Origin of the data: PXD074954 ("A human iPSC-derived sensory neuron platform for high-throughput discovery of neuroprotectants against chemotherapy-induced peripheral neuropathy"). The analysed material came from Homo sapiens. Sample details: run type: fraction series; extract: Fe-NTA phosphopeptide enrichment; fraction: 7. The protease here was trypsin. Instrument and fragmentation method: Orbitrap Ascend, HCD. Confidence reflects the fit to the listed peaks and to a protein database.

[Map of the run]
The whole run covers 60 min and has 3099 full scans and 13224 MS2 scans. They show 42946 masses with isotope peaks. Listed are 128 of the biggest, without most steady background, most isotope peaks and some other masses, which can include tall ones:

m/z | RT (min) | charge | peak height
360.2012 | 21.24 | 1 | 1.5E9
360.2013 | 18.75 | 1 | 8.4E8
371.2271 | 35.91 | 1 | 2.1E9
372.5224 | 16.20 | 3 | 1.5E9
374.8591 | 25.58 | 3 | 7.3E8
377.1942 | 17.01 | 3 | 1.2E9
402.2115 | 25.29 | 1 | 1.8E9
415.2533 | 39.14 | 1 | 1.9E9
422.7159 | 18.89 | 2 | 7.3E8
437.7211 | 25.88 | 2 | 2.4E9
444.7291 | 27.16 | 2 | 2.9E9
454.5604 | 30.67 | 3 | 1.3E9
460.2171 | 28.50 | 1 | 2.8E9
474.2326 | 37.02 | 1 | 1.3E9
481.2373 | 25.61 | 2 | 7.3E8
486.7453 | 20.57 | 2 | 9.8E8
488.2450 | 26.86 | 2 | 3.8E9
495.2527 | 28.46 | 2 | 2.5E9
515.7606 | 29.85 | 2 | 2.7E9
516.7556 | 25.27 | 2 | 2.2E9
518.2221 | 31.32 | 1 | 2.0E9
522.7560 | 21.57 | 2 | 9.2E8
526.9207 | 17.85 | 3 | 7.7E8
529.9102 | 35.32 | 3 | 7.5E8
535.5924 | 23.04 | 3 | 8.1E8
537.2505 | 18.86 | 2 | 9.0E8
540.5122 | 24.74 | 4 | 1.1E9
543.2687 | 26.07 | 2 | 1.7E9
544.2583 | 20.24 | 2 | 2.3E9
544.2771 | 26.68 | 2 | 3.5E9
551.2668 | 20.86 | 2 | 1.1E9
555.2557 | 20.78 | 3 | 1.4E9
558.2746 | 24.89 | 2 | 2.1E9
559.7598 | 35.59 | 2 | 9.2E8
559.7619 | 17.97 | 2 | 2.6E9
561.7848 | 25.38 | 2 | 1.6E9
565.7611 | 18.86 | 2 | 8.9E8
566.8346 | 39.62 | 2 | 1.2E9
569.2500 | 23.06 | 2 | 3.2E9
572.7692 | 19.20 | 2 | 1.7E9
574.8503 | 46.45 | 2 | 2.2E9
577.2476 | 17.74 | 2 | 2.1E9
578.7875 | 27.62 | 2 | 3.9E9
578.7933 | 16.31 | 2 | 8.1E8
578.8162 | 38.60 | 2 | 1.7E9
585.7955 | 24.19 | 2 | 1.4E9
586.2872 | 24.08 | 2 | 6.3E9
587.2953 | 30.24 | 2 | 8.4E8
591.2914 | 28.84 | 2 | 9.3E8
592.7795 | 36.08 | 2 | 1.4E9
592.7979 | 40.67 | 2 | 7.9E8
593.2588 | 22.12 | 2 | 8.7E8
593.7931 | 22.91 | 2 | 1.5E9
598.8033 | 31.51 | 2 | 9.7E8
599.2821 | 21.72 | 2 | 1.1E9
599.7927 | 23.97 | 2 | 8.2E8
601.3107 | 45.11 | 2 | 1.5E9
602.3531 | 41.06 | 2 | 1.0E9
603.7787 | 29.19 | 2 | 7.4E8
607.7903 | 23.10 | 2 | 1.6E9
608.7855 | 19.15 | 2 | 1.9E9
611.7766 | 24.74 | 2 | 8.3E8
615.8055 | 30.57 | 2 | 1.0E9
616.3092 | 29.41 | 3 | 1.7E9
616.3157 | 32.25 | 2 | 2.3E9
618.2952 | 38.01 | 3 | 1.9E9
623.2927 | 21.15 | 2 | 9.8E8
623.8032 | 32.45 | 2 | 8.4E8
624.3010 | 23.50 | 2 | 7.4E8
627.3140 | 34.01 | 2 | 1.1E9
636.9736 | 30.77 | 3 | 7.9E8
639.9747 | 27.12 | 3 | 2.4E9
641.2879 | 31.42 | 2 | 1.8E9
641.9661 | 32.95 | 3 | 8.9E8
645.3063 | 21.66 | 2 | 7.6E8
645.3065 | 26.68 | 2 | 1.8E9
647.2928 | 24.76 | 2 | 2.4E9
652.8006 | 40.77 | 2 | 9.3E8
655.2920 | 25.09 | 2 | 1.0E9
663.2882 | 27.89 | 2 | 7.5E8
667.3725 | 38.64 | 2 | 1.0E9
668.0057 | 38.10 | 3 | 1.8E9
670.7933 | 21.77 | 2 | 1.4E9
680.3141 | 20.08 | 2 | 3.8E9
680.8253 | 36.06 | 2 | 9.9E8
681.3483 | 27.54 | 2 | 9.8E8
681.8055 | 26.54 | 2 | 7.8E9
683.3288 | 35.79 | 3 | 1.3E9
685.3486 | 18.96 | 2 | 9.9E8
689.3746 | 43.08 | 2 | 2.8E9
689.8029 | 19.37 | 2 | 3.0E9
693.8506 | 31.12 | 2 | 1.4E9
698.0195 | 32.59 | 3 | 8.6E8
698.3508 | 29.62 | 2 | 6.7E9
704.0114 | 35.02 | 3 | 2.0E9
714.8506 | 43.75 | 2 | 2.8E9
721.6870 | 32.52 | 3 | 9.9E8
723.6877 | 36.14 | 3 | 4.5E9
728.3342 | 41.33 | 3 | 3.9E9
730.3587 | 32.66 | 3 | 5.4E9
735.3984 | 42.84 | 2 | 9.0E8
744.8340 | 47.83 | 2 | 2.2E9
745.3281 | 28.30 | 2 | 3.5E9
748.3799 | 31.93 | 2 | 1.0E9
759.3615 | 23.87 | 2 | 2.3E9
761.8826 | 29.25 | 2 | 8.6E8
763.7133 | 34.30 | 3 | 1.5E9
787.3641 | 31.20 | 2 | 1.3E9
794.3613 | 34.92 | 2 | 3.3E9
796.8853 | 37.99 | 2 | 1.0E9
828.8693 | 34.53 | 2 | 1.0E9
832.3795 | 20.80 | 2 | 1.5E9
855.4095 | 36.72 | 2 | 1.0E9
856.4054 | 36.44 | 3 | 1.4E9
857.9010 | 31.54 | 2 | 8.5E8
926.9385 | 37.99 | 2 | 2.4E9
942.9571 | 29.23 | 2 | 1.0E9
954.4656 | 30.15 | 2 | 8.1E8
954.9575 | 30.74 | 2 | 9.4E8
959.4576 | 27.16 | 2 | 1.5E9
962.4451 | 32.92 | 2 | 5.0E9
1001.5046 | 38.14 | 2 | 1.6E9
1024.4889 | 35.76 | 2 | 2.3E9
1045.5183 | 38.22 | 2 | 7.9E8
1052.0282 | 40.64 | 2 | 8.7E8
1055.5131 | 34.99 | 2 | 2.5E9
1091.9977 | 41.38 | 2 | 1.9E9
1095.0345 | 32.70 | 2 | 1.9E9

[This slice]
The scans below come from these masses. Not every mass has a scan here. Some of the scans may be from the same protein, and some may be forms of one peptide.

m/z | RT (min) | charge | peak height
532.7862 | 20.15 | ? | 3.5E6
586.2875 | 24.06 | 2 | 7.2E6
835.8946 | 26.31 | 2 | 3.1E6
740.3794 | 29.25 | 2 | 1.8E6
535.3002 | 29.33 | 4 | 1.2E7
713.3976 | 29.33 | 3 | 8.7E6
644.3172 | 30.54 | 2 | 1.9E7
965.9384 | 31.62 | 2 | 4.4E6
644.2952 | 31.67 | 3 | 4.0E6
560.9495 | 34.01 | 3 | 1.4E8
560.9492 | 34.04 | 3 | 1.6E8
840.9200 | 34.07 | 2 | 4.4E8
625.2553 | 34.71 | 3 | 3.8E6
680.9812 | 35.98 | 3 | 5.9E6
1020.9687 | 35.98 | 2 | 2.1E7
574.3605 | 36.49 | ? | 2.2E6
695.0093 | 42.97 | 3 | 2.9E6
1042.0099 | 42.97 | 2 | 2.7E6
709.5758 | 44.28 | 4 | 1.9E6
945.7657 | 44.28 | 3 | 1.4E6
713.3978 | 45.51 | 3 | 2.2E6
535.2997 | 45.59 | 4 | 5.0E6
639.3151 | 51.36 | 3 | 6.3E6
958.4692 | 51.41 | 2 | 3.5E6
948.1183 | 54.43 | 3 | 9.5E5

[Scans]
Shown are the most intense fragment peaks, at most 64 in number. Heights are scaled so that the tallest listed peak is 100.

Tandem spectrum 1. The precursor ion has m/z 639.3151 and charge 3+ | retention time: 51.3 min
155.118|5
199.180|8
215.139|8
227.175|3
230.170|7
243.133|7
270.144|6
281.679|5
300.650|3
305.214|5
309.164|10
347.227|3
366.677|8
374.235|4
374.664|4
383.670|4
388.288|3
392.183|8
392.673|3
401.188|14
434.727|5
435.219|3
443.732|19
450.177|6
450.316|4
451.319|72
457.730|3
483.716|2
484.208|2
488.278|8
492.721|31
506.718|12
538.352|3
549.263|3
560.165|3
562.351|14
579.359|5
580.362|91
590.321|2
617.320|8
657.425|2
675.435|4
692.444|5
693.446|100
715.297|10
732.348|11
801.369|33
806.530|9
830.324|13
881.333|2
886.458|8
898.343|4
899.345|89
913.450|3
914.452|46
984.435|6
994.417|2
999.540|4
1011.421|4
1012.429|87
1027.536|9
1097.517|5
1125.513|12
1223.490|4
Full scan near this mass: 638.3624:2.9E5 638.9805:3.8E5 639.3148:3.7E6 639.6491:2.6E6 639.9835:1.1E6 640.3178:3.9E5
Peaks accounted for: 693.446 (y3), 580.362 (y2), 899.345 (b5-H3PO4), 1012.429 (b6-H3PO4), 451.319 (y1), 562.351 (y2-H2O), 830.324 (b4), 1125.513 (b7-H3PO4), 732.348 (b4-H3PO4), 715.297 (b3), 806.530 (y4), 488.278 (b2-H3PO4), 215.139 (int LE-CO), 199.180 (int LI-CO), 617.320 (b3-H3PO4), 243.133 (int LE), 305.214 (intact tag), 281.679 (y2-H2O++), 1223.490 (b7), 675.435 (y3-H2O), 227.175 (int LI), 347.227 (y3++)
First choice: [TMTpro]-S[Phospho]NEDS[Phospho]LILEK[TMTpro] (prob. 99%)

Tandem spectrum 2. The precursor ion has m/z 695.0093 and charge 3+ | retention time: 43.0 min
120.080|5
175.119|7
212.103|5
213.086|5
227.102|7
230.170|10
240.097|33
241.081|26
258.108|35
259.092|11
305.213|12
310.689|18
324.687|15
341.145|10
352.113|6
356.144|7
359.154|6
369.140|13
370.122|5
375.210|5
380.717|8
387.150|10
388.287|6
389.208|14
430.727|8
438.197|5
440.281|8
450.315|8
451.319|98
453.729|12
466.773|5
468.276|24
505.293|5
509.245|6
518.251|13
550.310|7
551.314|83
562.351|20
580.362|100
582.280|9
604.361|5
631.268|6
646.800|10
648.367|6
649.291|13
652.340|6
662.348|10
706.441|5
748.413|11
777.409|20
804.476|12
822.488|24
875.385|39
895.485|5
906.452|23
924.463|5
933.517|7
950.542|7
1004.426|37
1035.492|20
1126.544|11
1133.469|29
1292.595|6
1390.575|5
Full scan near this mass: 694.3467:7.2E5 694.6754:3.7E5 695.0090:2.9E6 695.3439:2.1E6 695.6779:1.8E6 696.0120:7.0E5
Peaks accounted for: 580.362 (y2), 451.319 (y1), 551.314 (b2-H3PO4), 875.385 (b4), 1004.426 (b5), 258.108 (int EQ), 240.097 (int EQ-H2O), 1133.469 (b6), 241.081 (int EE-H2O), 822.488 (y4), 468.276 (b1), 906.452 (b5-H3PO4), 562.351 (y2-H2O), 777.409 (b4-H3PO4), 1035.492 (b6-H3PO4), 369.140 (int EEQ-H2O), 649.291 (b2), 305.213 (intact tag), 804.476 (y4-H2O), 259.092 (int EE), 387.150 (int EEQ), 662.348 (p-H3PO4+++), 440.281 (a1), 227.102 (int PE), 950.542 (y5), 356.144 (int PEE), 933.517 (y5-NH3), 648.367 (b3-H3PO4), 1292.595 (b8-H3PO4), 466.773 (y5-H2O++), 1390.575 (b8)
First choice: [TMTpro]-YT[Phospho]PEEEQELEK[TMTpro] (prob. 99%)

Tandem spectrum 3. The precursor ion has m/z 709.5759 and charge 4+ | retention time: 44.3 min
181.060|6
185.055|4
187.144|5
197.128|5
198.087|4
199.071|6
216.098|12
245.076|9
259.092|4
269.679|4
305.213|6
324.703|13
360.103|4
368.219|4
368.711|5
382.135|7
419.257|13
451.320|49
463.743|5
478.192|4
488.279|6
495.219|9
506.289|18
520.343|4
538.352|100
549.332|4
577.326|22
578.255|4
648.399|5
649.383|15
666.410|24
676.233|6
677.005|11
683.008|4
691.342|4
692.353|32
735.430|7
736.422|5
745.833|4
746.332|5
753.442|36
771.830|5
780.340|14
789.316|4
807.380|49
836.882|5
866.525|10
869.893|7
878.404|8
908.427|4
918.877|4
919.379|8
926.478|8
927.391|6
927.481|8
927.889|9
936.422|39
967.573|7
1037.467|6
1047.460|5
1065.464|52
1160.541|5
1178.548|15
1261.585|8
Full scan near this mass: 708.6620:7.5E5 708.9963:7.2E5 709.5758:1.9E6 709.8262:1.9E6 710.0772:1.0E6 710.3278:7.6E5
Peaks accounted for: 538.352 (y2), 1065.464 (b7), 807.380 (b5), 451.320 (y1), 936.422 (b6), 753.442 (y4), 692.353 (b4), 666.410 (y3), 577.326 (b3), 506.289 (b2), 1178.548 (b8), 649.383 (y3-NH3), 324.703 (y3-H2O++), 419.257 (b1), 216.098 (int SQ), 866.525 (y5), 245.076 (int DE), 495.219 (int S[Phospho]LTL), 1261.585 (b9-H3PO4), 735.430 (y4-H2O), 967.573 (y6), 382.135 (int S[Phospho]LT), 305.213 (intact tag), 1037.467 (a7), 488.279 (b2-H2O), 736.422 (y4-NH3), 368.711 (y4-NH3++), 648.399 (y3-H2O), 1047.460 (b7-H2O), 1160.541 (b8-H2O), 908.427 (a6), 198.087 (int SQ-H2O), 368.219 (y4-H2O++), 269.679 (y2++), 259.092 (int EE), 360.103 (int DDE), 549.332 (a3), 520.343 (y2-H2O)
First choice: [TMTpro]-NSADDEELT[Phospho]NDS[Phospho]LTLSQSK[TMTpro] (prob. 95%)

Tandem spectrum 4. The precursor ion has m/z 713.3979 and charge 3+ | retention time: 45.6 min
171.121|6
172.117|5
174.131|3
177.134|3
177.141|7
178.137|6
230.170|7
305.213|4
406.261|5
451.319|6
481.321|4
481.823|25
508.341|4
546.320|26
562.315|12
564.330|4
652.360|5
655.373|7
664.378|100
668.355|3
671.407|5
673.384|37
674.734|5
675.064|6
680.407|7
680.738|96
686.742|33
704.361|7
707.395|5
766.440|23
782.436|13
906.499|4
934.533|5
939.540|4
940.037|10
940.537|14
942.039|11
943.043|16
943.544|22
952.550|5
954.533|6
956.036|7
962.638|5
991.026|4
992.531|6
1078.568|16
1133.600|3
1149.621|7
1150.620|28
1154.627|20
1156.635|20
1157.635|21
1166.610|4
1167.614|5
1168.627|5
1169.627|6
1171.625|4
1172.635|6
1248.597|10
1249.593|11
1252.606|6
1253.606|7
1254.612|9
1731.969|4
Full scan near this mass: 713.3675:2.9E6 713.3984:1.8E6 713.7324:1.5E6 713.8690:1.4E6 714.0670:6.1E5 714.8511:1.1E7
Peaks accounted for: 680.738 (p-H3PO4+++), 481.823 (b3-H3PO4++), 1078.568 (y7), 451.319 (y1), 962.638 (b3-H3PO4), 707.395 (p-H2O+++), 508.341 (y2), 305.213 (intact tag)
First choice: [TMTpro]-RK[TMTpro]S[Phospho]PENTEGK[TMTpro] (prob. 90%)

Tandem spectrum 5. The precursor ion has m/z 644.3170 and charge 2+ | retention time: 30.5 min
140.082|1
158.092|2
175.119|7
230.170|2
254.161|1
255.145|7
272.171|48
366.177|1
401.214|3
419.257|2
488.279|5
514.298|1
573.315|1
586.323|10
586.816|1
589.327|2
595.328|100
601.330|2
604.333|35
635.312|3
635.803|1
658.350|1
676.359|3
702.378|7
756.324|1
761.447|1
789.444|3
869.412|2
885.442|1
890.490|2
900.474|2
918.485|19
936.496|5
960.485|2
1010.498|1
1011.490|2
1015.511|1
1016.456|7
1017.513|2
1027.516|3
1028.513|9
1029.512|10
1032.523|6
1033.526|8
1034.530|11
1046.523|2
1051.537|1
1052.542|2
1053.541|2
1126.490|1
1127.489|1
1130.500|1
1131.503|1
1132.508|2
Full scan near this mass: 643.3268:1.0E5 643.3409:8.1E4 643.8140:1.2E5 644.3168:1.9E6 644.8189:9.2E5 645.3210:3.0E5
Peaks accounted for: 595.328 (p-H3PO4++), 272.171 (y2), 918.485 (b6-H3PO4), 255.145 (y2-NH3), 702.378 (y6), 175.119 (y1), 1016.456 (b6), 488.279 (b2-H3PO4), 401.214 (y3), 789.444 (b5-H3PO4), 635.312 (p-H2O++), 676.359 (b4-H3PO4), 419.257 (b1), 601.330 (y5), 589.327 (b3-H3PO4), 869.412 (b5-H2O), 158.092 (y1-NH3), 756.324 (b4-H2O), 514.298 (y4), 254.161 (y2-H2O), 635.803 (p-NH3++)
First choice: [TMTpro]-NS[Phospho]TSIEPR (prob. 99%)

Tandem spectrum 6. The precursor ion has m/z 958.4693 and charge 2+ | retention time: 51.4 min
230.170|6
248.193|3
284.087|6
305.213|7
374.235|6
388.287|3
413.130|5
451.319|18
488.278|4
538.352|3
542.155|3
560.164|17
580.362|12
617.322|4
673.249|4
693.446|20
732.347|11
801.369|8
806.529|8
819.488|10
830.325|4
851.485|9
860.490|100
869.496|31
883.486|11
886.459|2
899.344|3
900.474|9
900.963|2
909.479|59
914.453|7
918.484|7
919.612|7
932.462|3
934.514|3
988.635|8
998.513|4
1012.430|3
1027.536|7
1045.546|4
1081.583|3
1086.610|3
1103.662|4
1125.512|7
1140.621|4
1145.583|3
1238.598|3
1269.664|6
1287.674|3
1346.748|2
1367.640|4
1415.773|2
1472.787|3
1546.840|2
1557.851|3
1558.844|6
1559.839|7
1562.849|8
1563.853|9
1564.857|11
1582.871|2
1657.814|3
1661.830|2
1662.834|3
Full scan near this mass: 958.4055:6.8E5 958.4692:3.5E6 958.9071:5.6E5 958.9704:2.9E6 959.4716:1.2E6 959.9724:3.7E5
The same neutral mass as scan 1, in a different charge state and at about the same time. Shared peaks include scan 1's b4, y1, y2, y3 and y4.
Peaks accounted for: 909.479 (p-H3PO4++), 693.446 (y3), 451.319 (y1), 580.362 (y2), 732.347 (b4-H3PO4), 806.529 (y4), 988.635 (y6-H3PO4), 919.612 (y5), 305.213 (intact tag), 1125.512 (b7-H3PO4), 830.325 (b4), 1103.662 (y7-H3PO4), 1367.640 (b9-H3PO4), 617.322 (b3-H3PO4), 488.278 (b2-H3PO4), 1012.430 (b6-H3PO4), 1238.598 (b8-H3PO4), 1086.610 (y6), 899.344 (b5-H3PO4), 1346.748 (y9-H3PO4)
First choice: [TMTpro]-S[Phospho]NEDS[Phospho]LILEK[TMTpro] (prob. 99%)

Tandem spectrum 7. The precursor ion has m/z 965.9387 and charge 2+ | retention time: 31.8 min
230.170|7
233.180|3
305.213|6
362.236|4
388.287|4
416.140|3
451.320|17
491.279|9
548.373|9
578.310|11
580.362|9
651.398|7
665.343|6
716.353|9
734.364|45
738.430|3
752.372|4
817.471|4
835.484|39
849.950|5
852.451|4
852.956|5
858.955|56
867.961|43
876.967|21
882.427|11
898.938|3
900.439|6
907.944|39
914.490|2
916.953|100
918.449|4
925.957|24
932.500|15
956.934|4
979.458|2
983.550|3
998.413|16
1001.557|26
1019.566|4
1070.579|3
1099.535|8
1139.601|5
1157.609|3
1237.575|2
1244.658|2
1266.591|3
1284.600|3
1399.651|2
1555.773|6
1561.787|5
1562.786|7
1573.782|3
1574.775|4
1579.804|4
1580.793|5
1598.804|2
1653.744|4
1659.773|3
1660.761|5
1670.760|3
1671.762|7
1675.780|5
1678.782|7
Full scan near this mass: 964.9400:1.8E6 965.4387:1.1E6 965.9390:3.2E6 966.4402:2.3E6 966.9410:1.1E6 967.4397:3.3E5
Peaks accounted for: 916.953 (p-H3PO4++), 734.364 (b5-H3PO4), 835.484 (y5), 1001.557 (y7-H3PO4), 451.320 (y1), 998.413 (b7-H3PO4), 578.310 (b3), 580.362 (y2), 491.279 (b2), 1099.535 (y7), 651.398 (y3), 665.343 (b4), 305.213 (intact tag), 956.934 (p-H2O++), 362.236 (b1), 817.471 (y5-H2O), 738.430 (y4)
First choice: [TMTpro]-GESSS[Phospho]PS[Phospho]PSAEK[TMTpro] (prob. 98%)

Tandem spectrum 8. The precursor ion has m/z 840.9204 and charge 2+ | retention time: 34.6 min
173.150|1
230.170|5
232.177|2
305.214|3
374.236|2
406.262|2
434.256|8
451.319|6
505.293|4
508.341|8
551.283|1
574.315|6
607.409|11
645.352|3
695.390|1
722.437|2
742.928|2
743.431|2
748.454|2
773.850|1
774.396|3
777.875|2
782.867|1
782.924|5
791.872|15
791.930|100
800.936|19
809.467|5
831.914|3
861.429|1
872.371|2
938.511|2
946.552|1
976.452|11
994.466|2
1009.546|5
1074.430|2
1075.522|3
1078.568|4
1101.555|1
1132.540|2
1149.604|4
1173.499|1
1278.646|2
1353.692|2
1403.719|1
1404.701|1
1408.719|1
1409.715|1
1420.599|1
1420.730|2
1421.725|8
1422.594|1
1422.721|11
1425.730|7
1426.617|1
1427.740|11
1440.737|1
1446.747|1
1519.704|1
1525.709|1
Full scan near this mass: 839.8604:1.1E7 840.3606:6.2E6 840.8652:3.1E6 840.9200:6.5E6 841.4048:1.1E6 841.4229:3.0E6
Peaks accounted for: 791.930 (p-H3PO4++), 976.452 (b7-H3PO4), 607.409 (y3), 434.256 (b1), 508.341 (y2), 574.315 (b3-H3PO4), 451.319 (y1), 809.467 (y5), 1009.546 (y7), 1149.604 (y9-H3PO4), 1078.568 (y8-H3PO4), 505.293 (b2), 305.214 (intact tag), 774.396 (b5-H3PO4), 1075.522 (b8-H3PO4), 645.352 (b4-H3PO4), 831.914 (p-H2O++), 406.262 (a1), 1074.430 (b7), 1132.540 (b9-H3PO4), 722.437 (y4), 872.371 (b5), 938.511 (y6), 1173.499 (b8), 861.429 (b6-H3PO4)
First choice: [TMTpro]-EAS[Phospho]AESDVGK[TMTpro] (prob. 99%)

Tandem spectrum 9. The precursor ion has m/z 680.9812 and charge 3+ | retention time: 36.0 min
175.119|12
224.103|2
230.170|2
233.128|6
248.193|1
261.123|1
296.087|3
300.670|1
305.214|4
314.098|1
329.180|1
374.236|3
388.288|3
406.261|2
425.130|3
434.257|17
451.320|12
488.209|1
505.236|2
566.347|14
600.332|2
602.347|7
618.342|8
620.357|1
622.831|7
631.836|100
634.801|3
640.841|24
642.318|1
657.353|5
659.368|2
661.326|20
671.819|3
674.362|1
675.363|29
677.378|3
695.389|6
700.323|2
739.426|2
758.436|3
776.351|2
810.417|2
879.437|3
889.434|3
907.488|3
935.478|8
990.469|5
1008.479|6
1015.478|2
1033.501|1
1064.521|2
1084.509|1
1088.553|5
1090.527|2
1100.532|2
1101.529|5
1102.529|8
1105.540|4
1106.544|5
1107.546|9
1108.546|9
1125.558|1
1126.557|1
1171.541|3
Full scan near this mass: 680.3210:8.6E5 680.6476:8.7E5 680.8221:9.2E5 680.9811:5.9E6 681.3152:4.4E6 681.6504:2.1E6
Peaks accounted for: 675.363 (b4), 434.257 (b1), 566.347 (y2), 451.320 (y1), 935.478 (b6), 618.342 (b3), 695.389 (y3), 1008.479 (y6-H3PO4), 657.353 (b4-H2O), 305.214 (intact tag), 907.488 (a6), 879.437 (y5-H3PO4), 677.378 (y3-H2O), 634.801 (y8-H3PO4++), 1171.541 (y7-H3PO4), 600.332 (b3-H2O), 1064.521 (b7), 810.417 (y4), 406.261 (a1)
First choice: [TMTpro]-EPSGPYES[Phospho]DEDK[TMTpro] (prob. 99%)

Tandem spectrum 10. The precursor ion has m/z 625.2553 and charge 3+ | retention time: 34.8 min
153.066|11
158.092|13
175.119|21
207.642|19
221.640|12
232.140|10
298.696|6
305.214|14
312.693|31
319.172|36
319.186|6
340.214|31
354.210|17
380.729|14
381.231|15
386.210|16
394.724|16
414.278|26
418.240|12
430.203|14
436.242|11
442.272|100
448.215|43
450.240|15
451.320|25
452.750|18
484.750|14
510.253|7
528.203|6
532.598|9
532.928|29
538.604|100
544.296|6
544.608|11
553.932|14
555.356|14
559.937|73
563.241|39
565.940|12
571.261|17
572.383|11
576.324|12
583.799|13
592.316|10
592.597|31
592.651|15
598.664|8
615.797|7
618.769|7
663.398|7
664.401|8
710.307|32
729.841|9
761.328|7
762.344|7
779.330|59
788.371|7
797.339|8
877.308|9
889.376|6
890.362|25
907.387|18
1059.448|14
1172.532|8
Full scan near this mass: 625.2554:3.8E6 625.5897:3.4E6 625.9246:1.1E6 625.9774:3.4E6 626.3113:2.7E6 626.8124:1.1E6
Peaks accounted for: 442.272 (b1), 779.330 (y7-H3PO4), 448.215 (y4), 563.241 (y5), 319.172 (y3), 710.307 (y6), 312.693 (b3-H3PO4++), 592.597 (p-H3PO4+++), 414.278 (a1), 175.119 (y1), 907.387 (y8-H3PO4), 386.210 (b4-H3PO4++), 450.240 (b5-H3PO4++), 555.356 (b2), 430.203 (y4-H2O), 305.214 (intact tag), 158.092 (y1-NH3), 221.640 (b1++), 232.140 (y2), 877.308 (y7)
First choice: [TMTpro]-HLS[Phospho]M[Oxidation]QS[Phospho]FDESGR (prob. 99%)

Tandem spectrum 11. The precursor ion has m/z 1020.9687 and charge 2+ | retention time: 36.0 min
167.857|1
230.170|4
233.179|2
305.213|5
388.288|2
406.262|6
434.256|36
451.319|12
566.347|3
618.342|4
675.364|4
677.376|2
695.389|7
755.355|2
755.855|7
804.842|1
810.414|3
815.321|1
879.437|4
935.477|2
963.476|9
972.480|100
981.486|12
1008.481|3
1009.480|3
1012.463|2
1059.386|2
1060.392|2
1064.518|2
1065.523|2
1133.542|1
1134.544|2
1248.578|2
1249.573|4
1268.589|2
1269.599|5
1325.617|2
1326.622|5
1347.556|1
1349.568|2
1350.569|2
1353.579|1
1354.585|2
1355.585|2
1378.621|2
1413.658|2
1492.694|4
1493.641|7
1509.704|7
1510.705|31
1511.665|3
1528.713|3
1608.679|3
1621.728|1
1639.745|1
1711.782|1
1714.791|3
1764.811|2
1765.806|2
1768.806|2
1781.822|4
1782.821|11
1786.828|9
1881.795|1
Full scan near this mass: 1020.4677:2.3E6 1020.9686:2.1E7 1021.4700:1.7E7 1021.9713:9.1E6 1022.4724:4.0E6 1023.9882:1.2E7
The same neutral mass as scan 9, in a different charge state and at about the same time. The peaks in common include that scan's b3, b4, b6, b7, y1, y2, y3 and y4.
Peaks accounted for: 434.256 (b1), 451.319 (y1), 1509.704 (y11-H3PO4), 695.389 (y3), 406.262 (a1), 305.213 (intact tag), 879.437 (y5-H3PO4), 675.364 (b4), 618.342 (b3), 566.347 (y2), 810.414 (y4), 1009.480 (y6-H3PO4 13C), 1008.481 (y6-H3PO4), 1012.463 (p-NH3++), 1268.589 (y8-H3PO4), 1325.617 (y9-H3PO4), 677.376 (y3-H2O), 935.477 (b6), 1248.578 (b9-H3PO4), 1134.544 (b8-H3PO4 13C), 755.355 (y11-H3PO4++), 1064.518 (b7), 1133.542 (b8-H3PO4)
First choice: [TMTpro]-EPSGPYES[Phospho]DEDK[TMTpro] (prob. 99%)

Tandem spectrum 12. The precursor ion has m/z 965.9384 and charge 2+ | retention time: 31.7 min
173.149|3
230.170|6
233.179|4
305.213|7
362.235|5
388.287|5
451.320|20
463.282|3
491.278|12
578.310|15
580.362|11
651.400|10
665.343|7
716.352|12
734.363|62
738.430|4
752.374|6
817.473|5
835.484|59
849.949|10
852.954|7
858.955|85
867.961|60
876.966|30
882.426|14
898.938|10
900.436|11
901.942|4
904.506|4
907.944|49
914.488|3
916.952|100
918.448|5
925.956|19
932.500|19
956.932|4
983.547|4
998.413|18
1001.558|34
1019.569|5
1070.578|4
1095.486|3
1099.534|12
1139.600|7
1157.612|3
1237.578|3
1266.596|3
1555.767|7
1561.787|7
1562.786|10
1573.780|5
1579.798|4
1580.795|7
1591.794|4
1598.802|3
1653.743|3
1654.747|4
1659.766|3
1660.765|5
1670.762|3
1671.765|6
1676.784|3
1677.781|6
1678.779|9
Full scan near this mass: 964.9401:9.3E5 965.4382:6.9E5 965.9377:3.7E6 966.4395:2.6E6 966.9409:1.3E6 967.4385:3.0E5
Same precursor as scan 7 and at about the same time. Recurring here: that scan's b3, b4, y1, y2, y3, y4, y5 and y7.
Peaks accounted for: 916.952 (p-H3PO4++), 734.363 (b5-H3PO4), 835.484 (y5), 1001.558 (y7-H3PO4), 451.320 (y1), 998.413 (b7-H3PO4), 578.310 (b3), 1099.534 (y7), 491.278 (b2), 580.362 (y2), 651.400 (y3), 305.213 (intact tag), 665.343 (b4), 362.235 (b1), 817.473 (y5-H2O), 738.430 (y4), 956.932 (p-H2O++), 904.506 (y6-H3PO4), 463.282 (a2)
First choice: [TMTpro]-GESSS[Phospho]PS[Phospho]PSAEK[TMTpro] (prob. 98%)

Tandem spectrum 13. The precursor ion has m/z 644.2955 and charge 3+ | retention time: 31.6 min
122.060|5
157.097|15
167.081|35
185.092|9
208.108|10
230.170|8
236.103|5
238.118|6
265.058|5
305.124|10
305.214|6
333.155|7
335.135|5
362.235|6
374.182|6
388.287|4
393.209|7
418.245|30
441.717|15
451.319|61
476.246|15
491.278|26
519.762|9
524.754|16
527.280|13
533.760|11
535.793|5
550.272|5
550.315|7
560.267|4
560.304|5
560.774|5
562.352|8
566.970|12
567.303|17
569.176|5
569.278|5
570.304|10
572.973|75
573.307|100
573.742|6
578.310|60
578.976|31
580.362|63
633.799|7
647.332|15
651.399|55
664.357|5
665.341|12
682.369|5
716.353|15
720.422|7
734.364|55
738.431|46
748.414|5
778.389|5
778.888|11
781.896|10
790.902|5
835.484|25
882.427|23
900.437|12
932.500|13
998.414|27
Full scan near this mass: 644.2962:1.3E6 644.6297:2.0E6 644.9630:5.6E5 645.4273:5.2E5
The same neutral mass as scan 7, in a different charge state and at about the same time. The peaks in common include scan 7's b2, b3, b4, y1, y2, y3, y4 and y5.
Peaks accounted for: 580.362 (y2), 451.319 (y1), 578.310 (b3), 734.364 (b5-H3PO4), 651.399 (y3), 738.431 (y4), 167.081 (int PS-H2O), 418.245 (y5++), 998.414 (b7-H3PO4), 491.278 (b2), 835.484 (y5), 647.332 (b4-H2O), 157.097 (int PS-CO), 665.341 (b4), 185.092 (int PS), 562.352 (y2-H2O), 550.315 (a3), 720.422 (y4-H2O), 305.214 (intact tag), 362.235 (b1), 265.058 (int S[Phospho]P), 560.304 (b3-H2O), 550.272 (y7++)
First choice: [TMTpro]-GESSS[Phospho]PS[Phospho]PSAEK[TMTpro] (prob. 99%)

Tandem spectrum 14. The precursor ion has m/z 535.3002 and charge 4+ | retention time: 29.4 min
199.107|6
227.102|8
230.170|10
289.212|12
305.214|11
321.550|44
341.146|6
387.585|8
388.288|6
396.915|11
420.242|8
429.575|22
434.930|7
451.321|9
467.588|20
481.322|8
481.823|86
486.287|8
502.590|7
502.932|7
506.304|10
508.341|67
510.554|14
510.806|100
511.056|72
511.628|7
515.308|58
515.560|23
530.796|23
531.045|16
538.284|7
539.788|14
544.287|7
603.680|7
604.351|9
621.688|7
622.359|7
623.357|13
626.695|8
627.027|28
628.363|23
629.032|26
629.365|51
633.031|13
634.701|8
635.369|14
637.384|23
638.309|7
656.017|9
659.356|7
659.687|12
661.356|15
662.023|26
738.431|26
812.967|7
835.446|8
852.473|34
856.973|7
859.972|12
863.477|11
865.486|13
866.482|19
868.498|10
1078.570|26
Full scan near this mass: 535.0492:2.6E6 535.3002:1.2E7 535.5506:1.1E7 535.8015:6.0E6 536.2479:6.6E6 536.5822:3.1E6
The same neutral mass as scan 4, in a different charge state, but 16 min earlier. Recurring here: that scan's y1, y2 and y7.
Peaks accounted for: 510.806 (p-H3PO4++++), 481.823 (b3-H3PO4++), 511.056 (p-H3PO4++++ 13C), 508.341 (y2), 852.473 (y5), 1078.570 (y7), 738.431 (y4), 530.796 (p-H2O++++), 637.384 (y3), 429.575 (b5+++), 467.588 (b6+++), 531.045 (p-NH3++++), 539.788 (y7++), 305.214 (intact tag), 451.321 (y1), 835.446 (y5-NH3), 544.287 (b8+++), 341.146 (int PEN)
First choice: [TMTpro]-RK[TMTpro]S[Phospho]PENTEGK[TMTpro] (prob. 99%)

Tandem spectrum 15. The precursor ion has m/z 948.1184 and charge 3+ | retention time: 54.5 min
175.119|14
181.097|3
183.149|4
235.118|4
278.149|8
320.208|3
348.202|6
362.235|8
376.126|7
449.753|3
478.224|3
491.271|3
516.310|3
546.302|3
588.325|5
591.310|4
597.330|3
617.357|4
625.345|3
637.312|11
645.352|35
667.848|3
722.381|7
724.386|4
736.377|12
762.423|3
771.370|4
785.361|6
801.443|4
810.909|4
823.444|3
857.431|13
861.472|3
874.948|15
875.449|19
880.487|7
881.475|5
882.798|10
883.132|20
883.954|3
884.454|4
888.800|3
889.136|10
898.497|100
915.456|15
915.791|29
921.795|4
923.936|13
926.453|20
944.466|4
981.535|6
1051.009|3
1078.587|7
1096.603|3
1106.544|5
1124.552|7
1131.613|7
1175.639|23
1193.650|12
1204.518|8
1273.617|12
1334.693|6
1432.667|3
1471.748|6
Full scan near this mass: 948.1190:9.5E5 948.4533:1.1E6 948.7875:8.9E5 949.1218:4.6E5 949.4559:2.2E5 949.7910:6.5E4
Peaks accounted for: 898.497 (y8), 645.352 (b4), 915.791 (p-H3PO4+++ 13C), 1175.639 (y11-H3PO4), 926.453 (b7-H3PO4), 915.456 (p-H3PO4+++), 175.119 (y1), 857.431 (b6), 923.936 (b15-H3PO4++), 1273.617 (y11), 736.377 (b12-H3PO4++), 637.312 (y11++), 1204.518 (b9-H2O), 362.235 (b1), 1078.587 (y10-H3PO4), 376.126 (int PPT[Phospho]), 880.487 (y8-H2O), 1124.552 (b9-H3PO4), 785.361 (b12++), 1471.748 (b12-H3PO4), 1334.693 (b11-H3PO4), 348.202 (int PLH), 981.535 (y9-H3PO4), 588.325 (y11-H3PO4++), 881.475 (y8-NH3), 801.443 (y7), 235.118 (int HP), 944.466 (y17-H3PO4++), 617.357 (a4), 810.909 (y14++), 591.310 (y5), 546.302 (int PTPLH), 449.753 (y8++), 491.271 (y9-H3PO4++), 516.310 (b3), 478.224 (y4), 1432.667 (b11)
First choice: [TMTpro]-GPGEPDS[Phospho]PTPLHPPT[Phospho]PPILSTDR (prob. 75%) or [TMTpro]-GPGEPDSPT[Phospho]PLHPPT[Phospho]PPILSTDR (prob. 25%)

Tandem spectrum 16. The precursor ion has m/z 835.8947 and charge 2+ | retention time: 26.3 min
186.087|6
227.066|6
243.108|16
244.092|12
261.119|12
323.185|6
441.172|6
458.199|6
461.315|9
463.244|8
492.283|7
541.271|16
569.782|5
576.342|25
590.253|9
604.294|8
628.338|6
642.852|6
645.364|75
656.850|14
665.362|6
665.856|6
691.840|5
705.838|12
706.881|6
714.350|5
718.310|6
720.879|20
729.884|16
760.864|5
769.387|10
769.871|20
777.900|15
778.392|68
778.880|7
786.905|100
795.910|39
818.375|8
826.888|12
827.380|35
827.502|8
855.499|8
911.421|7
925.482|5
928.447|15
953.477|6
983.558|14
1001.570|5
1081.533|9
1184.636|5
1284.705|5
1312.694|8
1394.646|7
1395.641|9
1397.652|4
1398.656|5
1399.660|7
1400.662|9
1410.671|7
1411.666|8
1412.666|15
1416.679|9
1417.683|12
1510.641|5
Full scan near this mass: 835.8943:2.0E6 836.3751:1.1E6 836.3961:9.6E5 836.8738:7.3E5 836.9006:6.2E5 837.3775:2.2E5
Peaks accounted for: 786.905 (p-H3PO4++), 645.364 (b3-H3PO4), 827.380 (p-NH3++), 576.342 (b2), 769.871 (b11++), 720.879 (b11-H3PO4++), 541.271 (b6++), 243.108 (y2-H2O), 928.447 (y9), 983.558 (b6-H3PO4), 656.850 (b10-H3PO4++), 705.838 (b10++), 826.888 (p-H2O++), 261.119 (y2), 244.092 (y2-NH3), 1081.533 (b6), 590.253 (y6), 461.315 (b1), 1312.694 (b10-H3PO4), 604.294 (b8-H2O++), 1411.666 (b10 13C), 855.499 (b5-H3PO4), 911.421 (y9-NH3), 1410.671 (b10), 492.283 (b6-H3PO4++), 953.477 (b5), 186.087 (int QG), 718.310 (y7), 925.482 (a5), 569.782 (b7++), 1184.636 (b9-H3PO4), 760.864 (b11-H2O++)
First choice: [TMTpro]-RDS[Phospho]PLQGSGQQN (prob. 99%)

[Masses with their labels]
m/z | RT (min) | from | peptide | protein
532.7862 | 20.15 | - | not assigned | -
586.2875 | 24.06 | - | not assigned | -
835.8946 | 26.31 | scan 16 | [TMTpro]-RDS[Phospho]PLQGSGQQN | MAP4K4
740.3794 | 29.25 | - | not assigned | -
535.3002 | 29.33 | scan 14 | [TMTpro]-RK[TMTpro]S[Phospho]PENTEGK[TMTpro] | HMGN3
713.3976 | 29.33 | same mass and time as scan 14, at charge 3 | [TMTpro]-RK[TMTpro]S[Phospho]PENTEGK[TMTpro] | HMGN3
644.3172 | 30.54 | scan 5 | [TMTpro]-NS[Phospho]TSIEPR | MAP4K4
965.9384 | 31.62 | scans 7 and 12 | [TMTpro]-GESSS[Phospho]PS[Phospho]PSAEK[TMTpro] | ITPRID2
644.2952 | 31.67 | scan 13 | [TMTpro]-GESSS[Phospho]PS[Phospho]PSAEK[TMTpro] | ITPRID2
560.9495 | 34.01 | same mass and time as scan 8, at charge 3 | [TMTpro]-EAS[Phospho]AESDVGK[TMTpro] | ITPRID2
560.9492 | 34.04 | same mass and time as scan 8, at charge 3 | [TMTpro]-EAS[Phospho]AESDVGK[TMTpro] | ITPRID2
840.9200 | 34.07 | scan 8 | [TMTpro]-EAS[Phospho]AESDVGK[TMTpro] | ITPRID2
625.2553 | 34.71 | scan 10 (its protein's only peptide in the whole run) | [TMTpro]-HLS[Phospho]M[Oxidation]QS[Phospho]FDESGR | NIN (rests on one peptide)
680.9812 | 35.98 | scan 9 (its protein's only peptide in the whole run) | [TMTpro]-EPSGPYES[Phospho]DEDK[TMTpro] | TLE2 (rests on one peptide)
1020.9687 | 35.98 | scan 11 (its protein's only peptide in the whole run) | [TMTpro]-EPSGPYES[Phospho]DEDK[TMTpro] | TLE2 (rests on one peptide)
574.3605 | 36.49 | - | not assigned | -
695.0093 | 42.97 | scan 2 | [TMTpro]-YT[Phospho]PEEEQELEK[TMTpro] | ITPRID2
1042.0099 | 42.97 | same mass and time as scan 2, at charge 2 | [TMTpro]-YT[Phospho]PEEEQELEK[TMTpro] | ITPRID2
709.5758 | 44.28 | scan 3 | [TMTpro]-NSADDEELT[Phospho]NDS[Phospho]LTLSQSK[TMTpro] | PHF14
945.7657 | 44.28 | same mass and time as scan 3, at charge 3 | [TMTpro]-NSADDEELT[Phospho]NDS[Phospho]LTLSQSK[TMTpro] | PHF14
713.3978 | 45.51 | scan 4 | [TMTpro]-RK[TMTpro]S[Phospho]PENTEGK[TMTpro] | HMGN3
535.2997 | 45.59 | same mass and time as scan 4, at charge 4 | [TMTpro]-RK[TMTpro]S[Phospho]PENTEGK[TMTpro] | HMGN3
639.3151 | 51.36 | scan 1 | [TMTpro]-S[Phospho]NEDS[Phospho]LILEK[TMTpro] | PHF14
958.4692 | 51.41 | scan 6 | [TMTpro]-S[Phospho]NEDS[Phospho]LILEK[TMTpro] | PHF14
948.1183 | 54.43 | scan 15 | [TMTpro]-GPGEPDS[Phospho]PTPLHPPT[Phospho]PPILSTDR (site uncertain) | KMT2A

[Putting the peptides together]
- Scans 1, 3 and 6: 2 peptides of PHD finger protein 14 (PHF14, O94880). These scans cover residues 279-307 of its 948 residues.
- Scans 2, 7, 8, 12 and 13: 3 peptides of Protein ITPRID2 (ITPRID2, P28290). These scans cover residues 312-323, 639-648 and 775-785 of its 1259 residues.
- Scans 5 and 16: 2 peptides of Mitogen-activated protein kinase kinase kinase kinase 4 (MAP4K4, O95819). These scans cover residues 637-648 and 655-662 of its 1239 residues.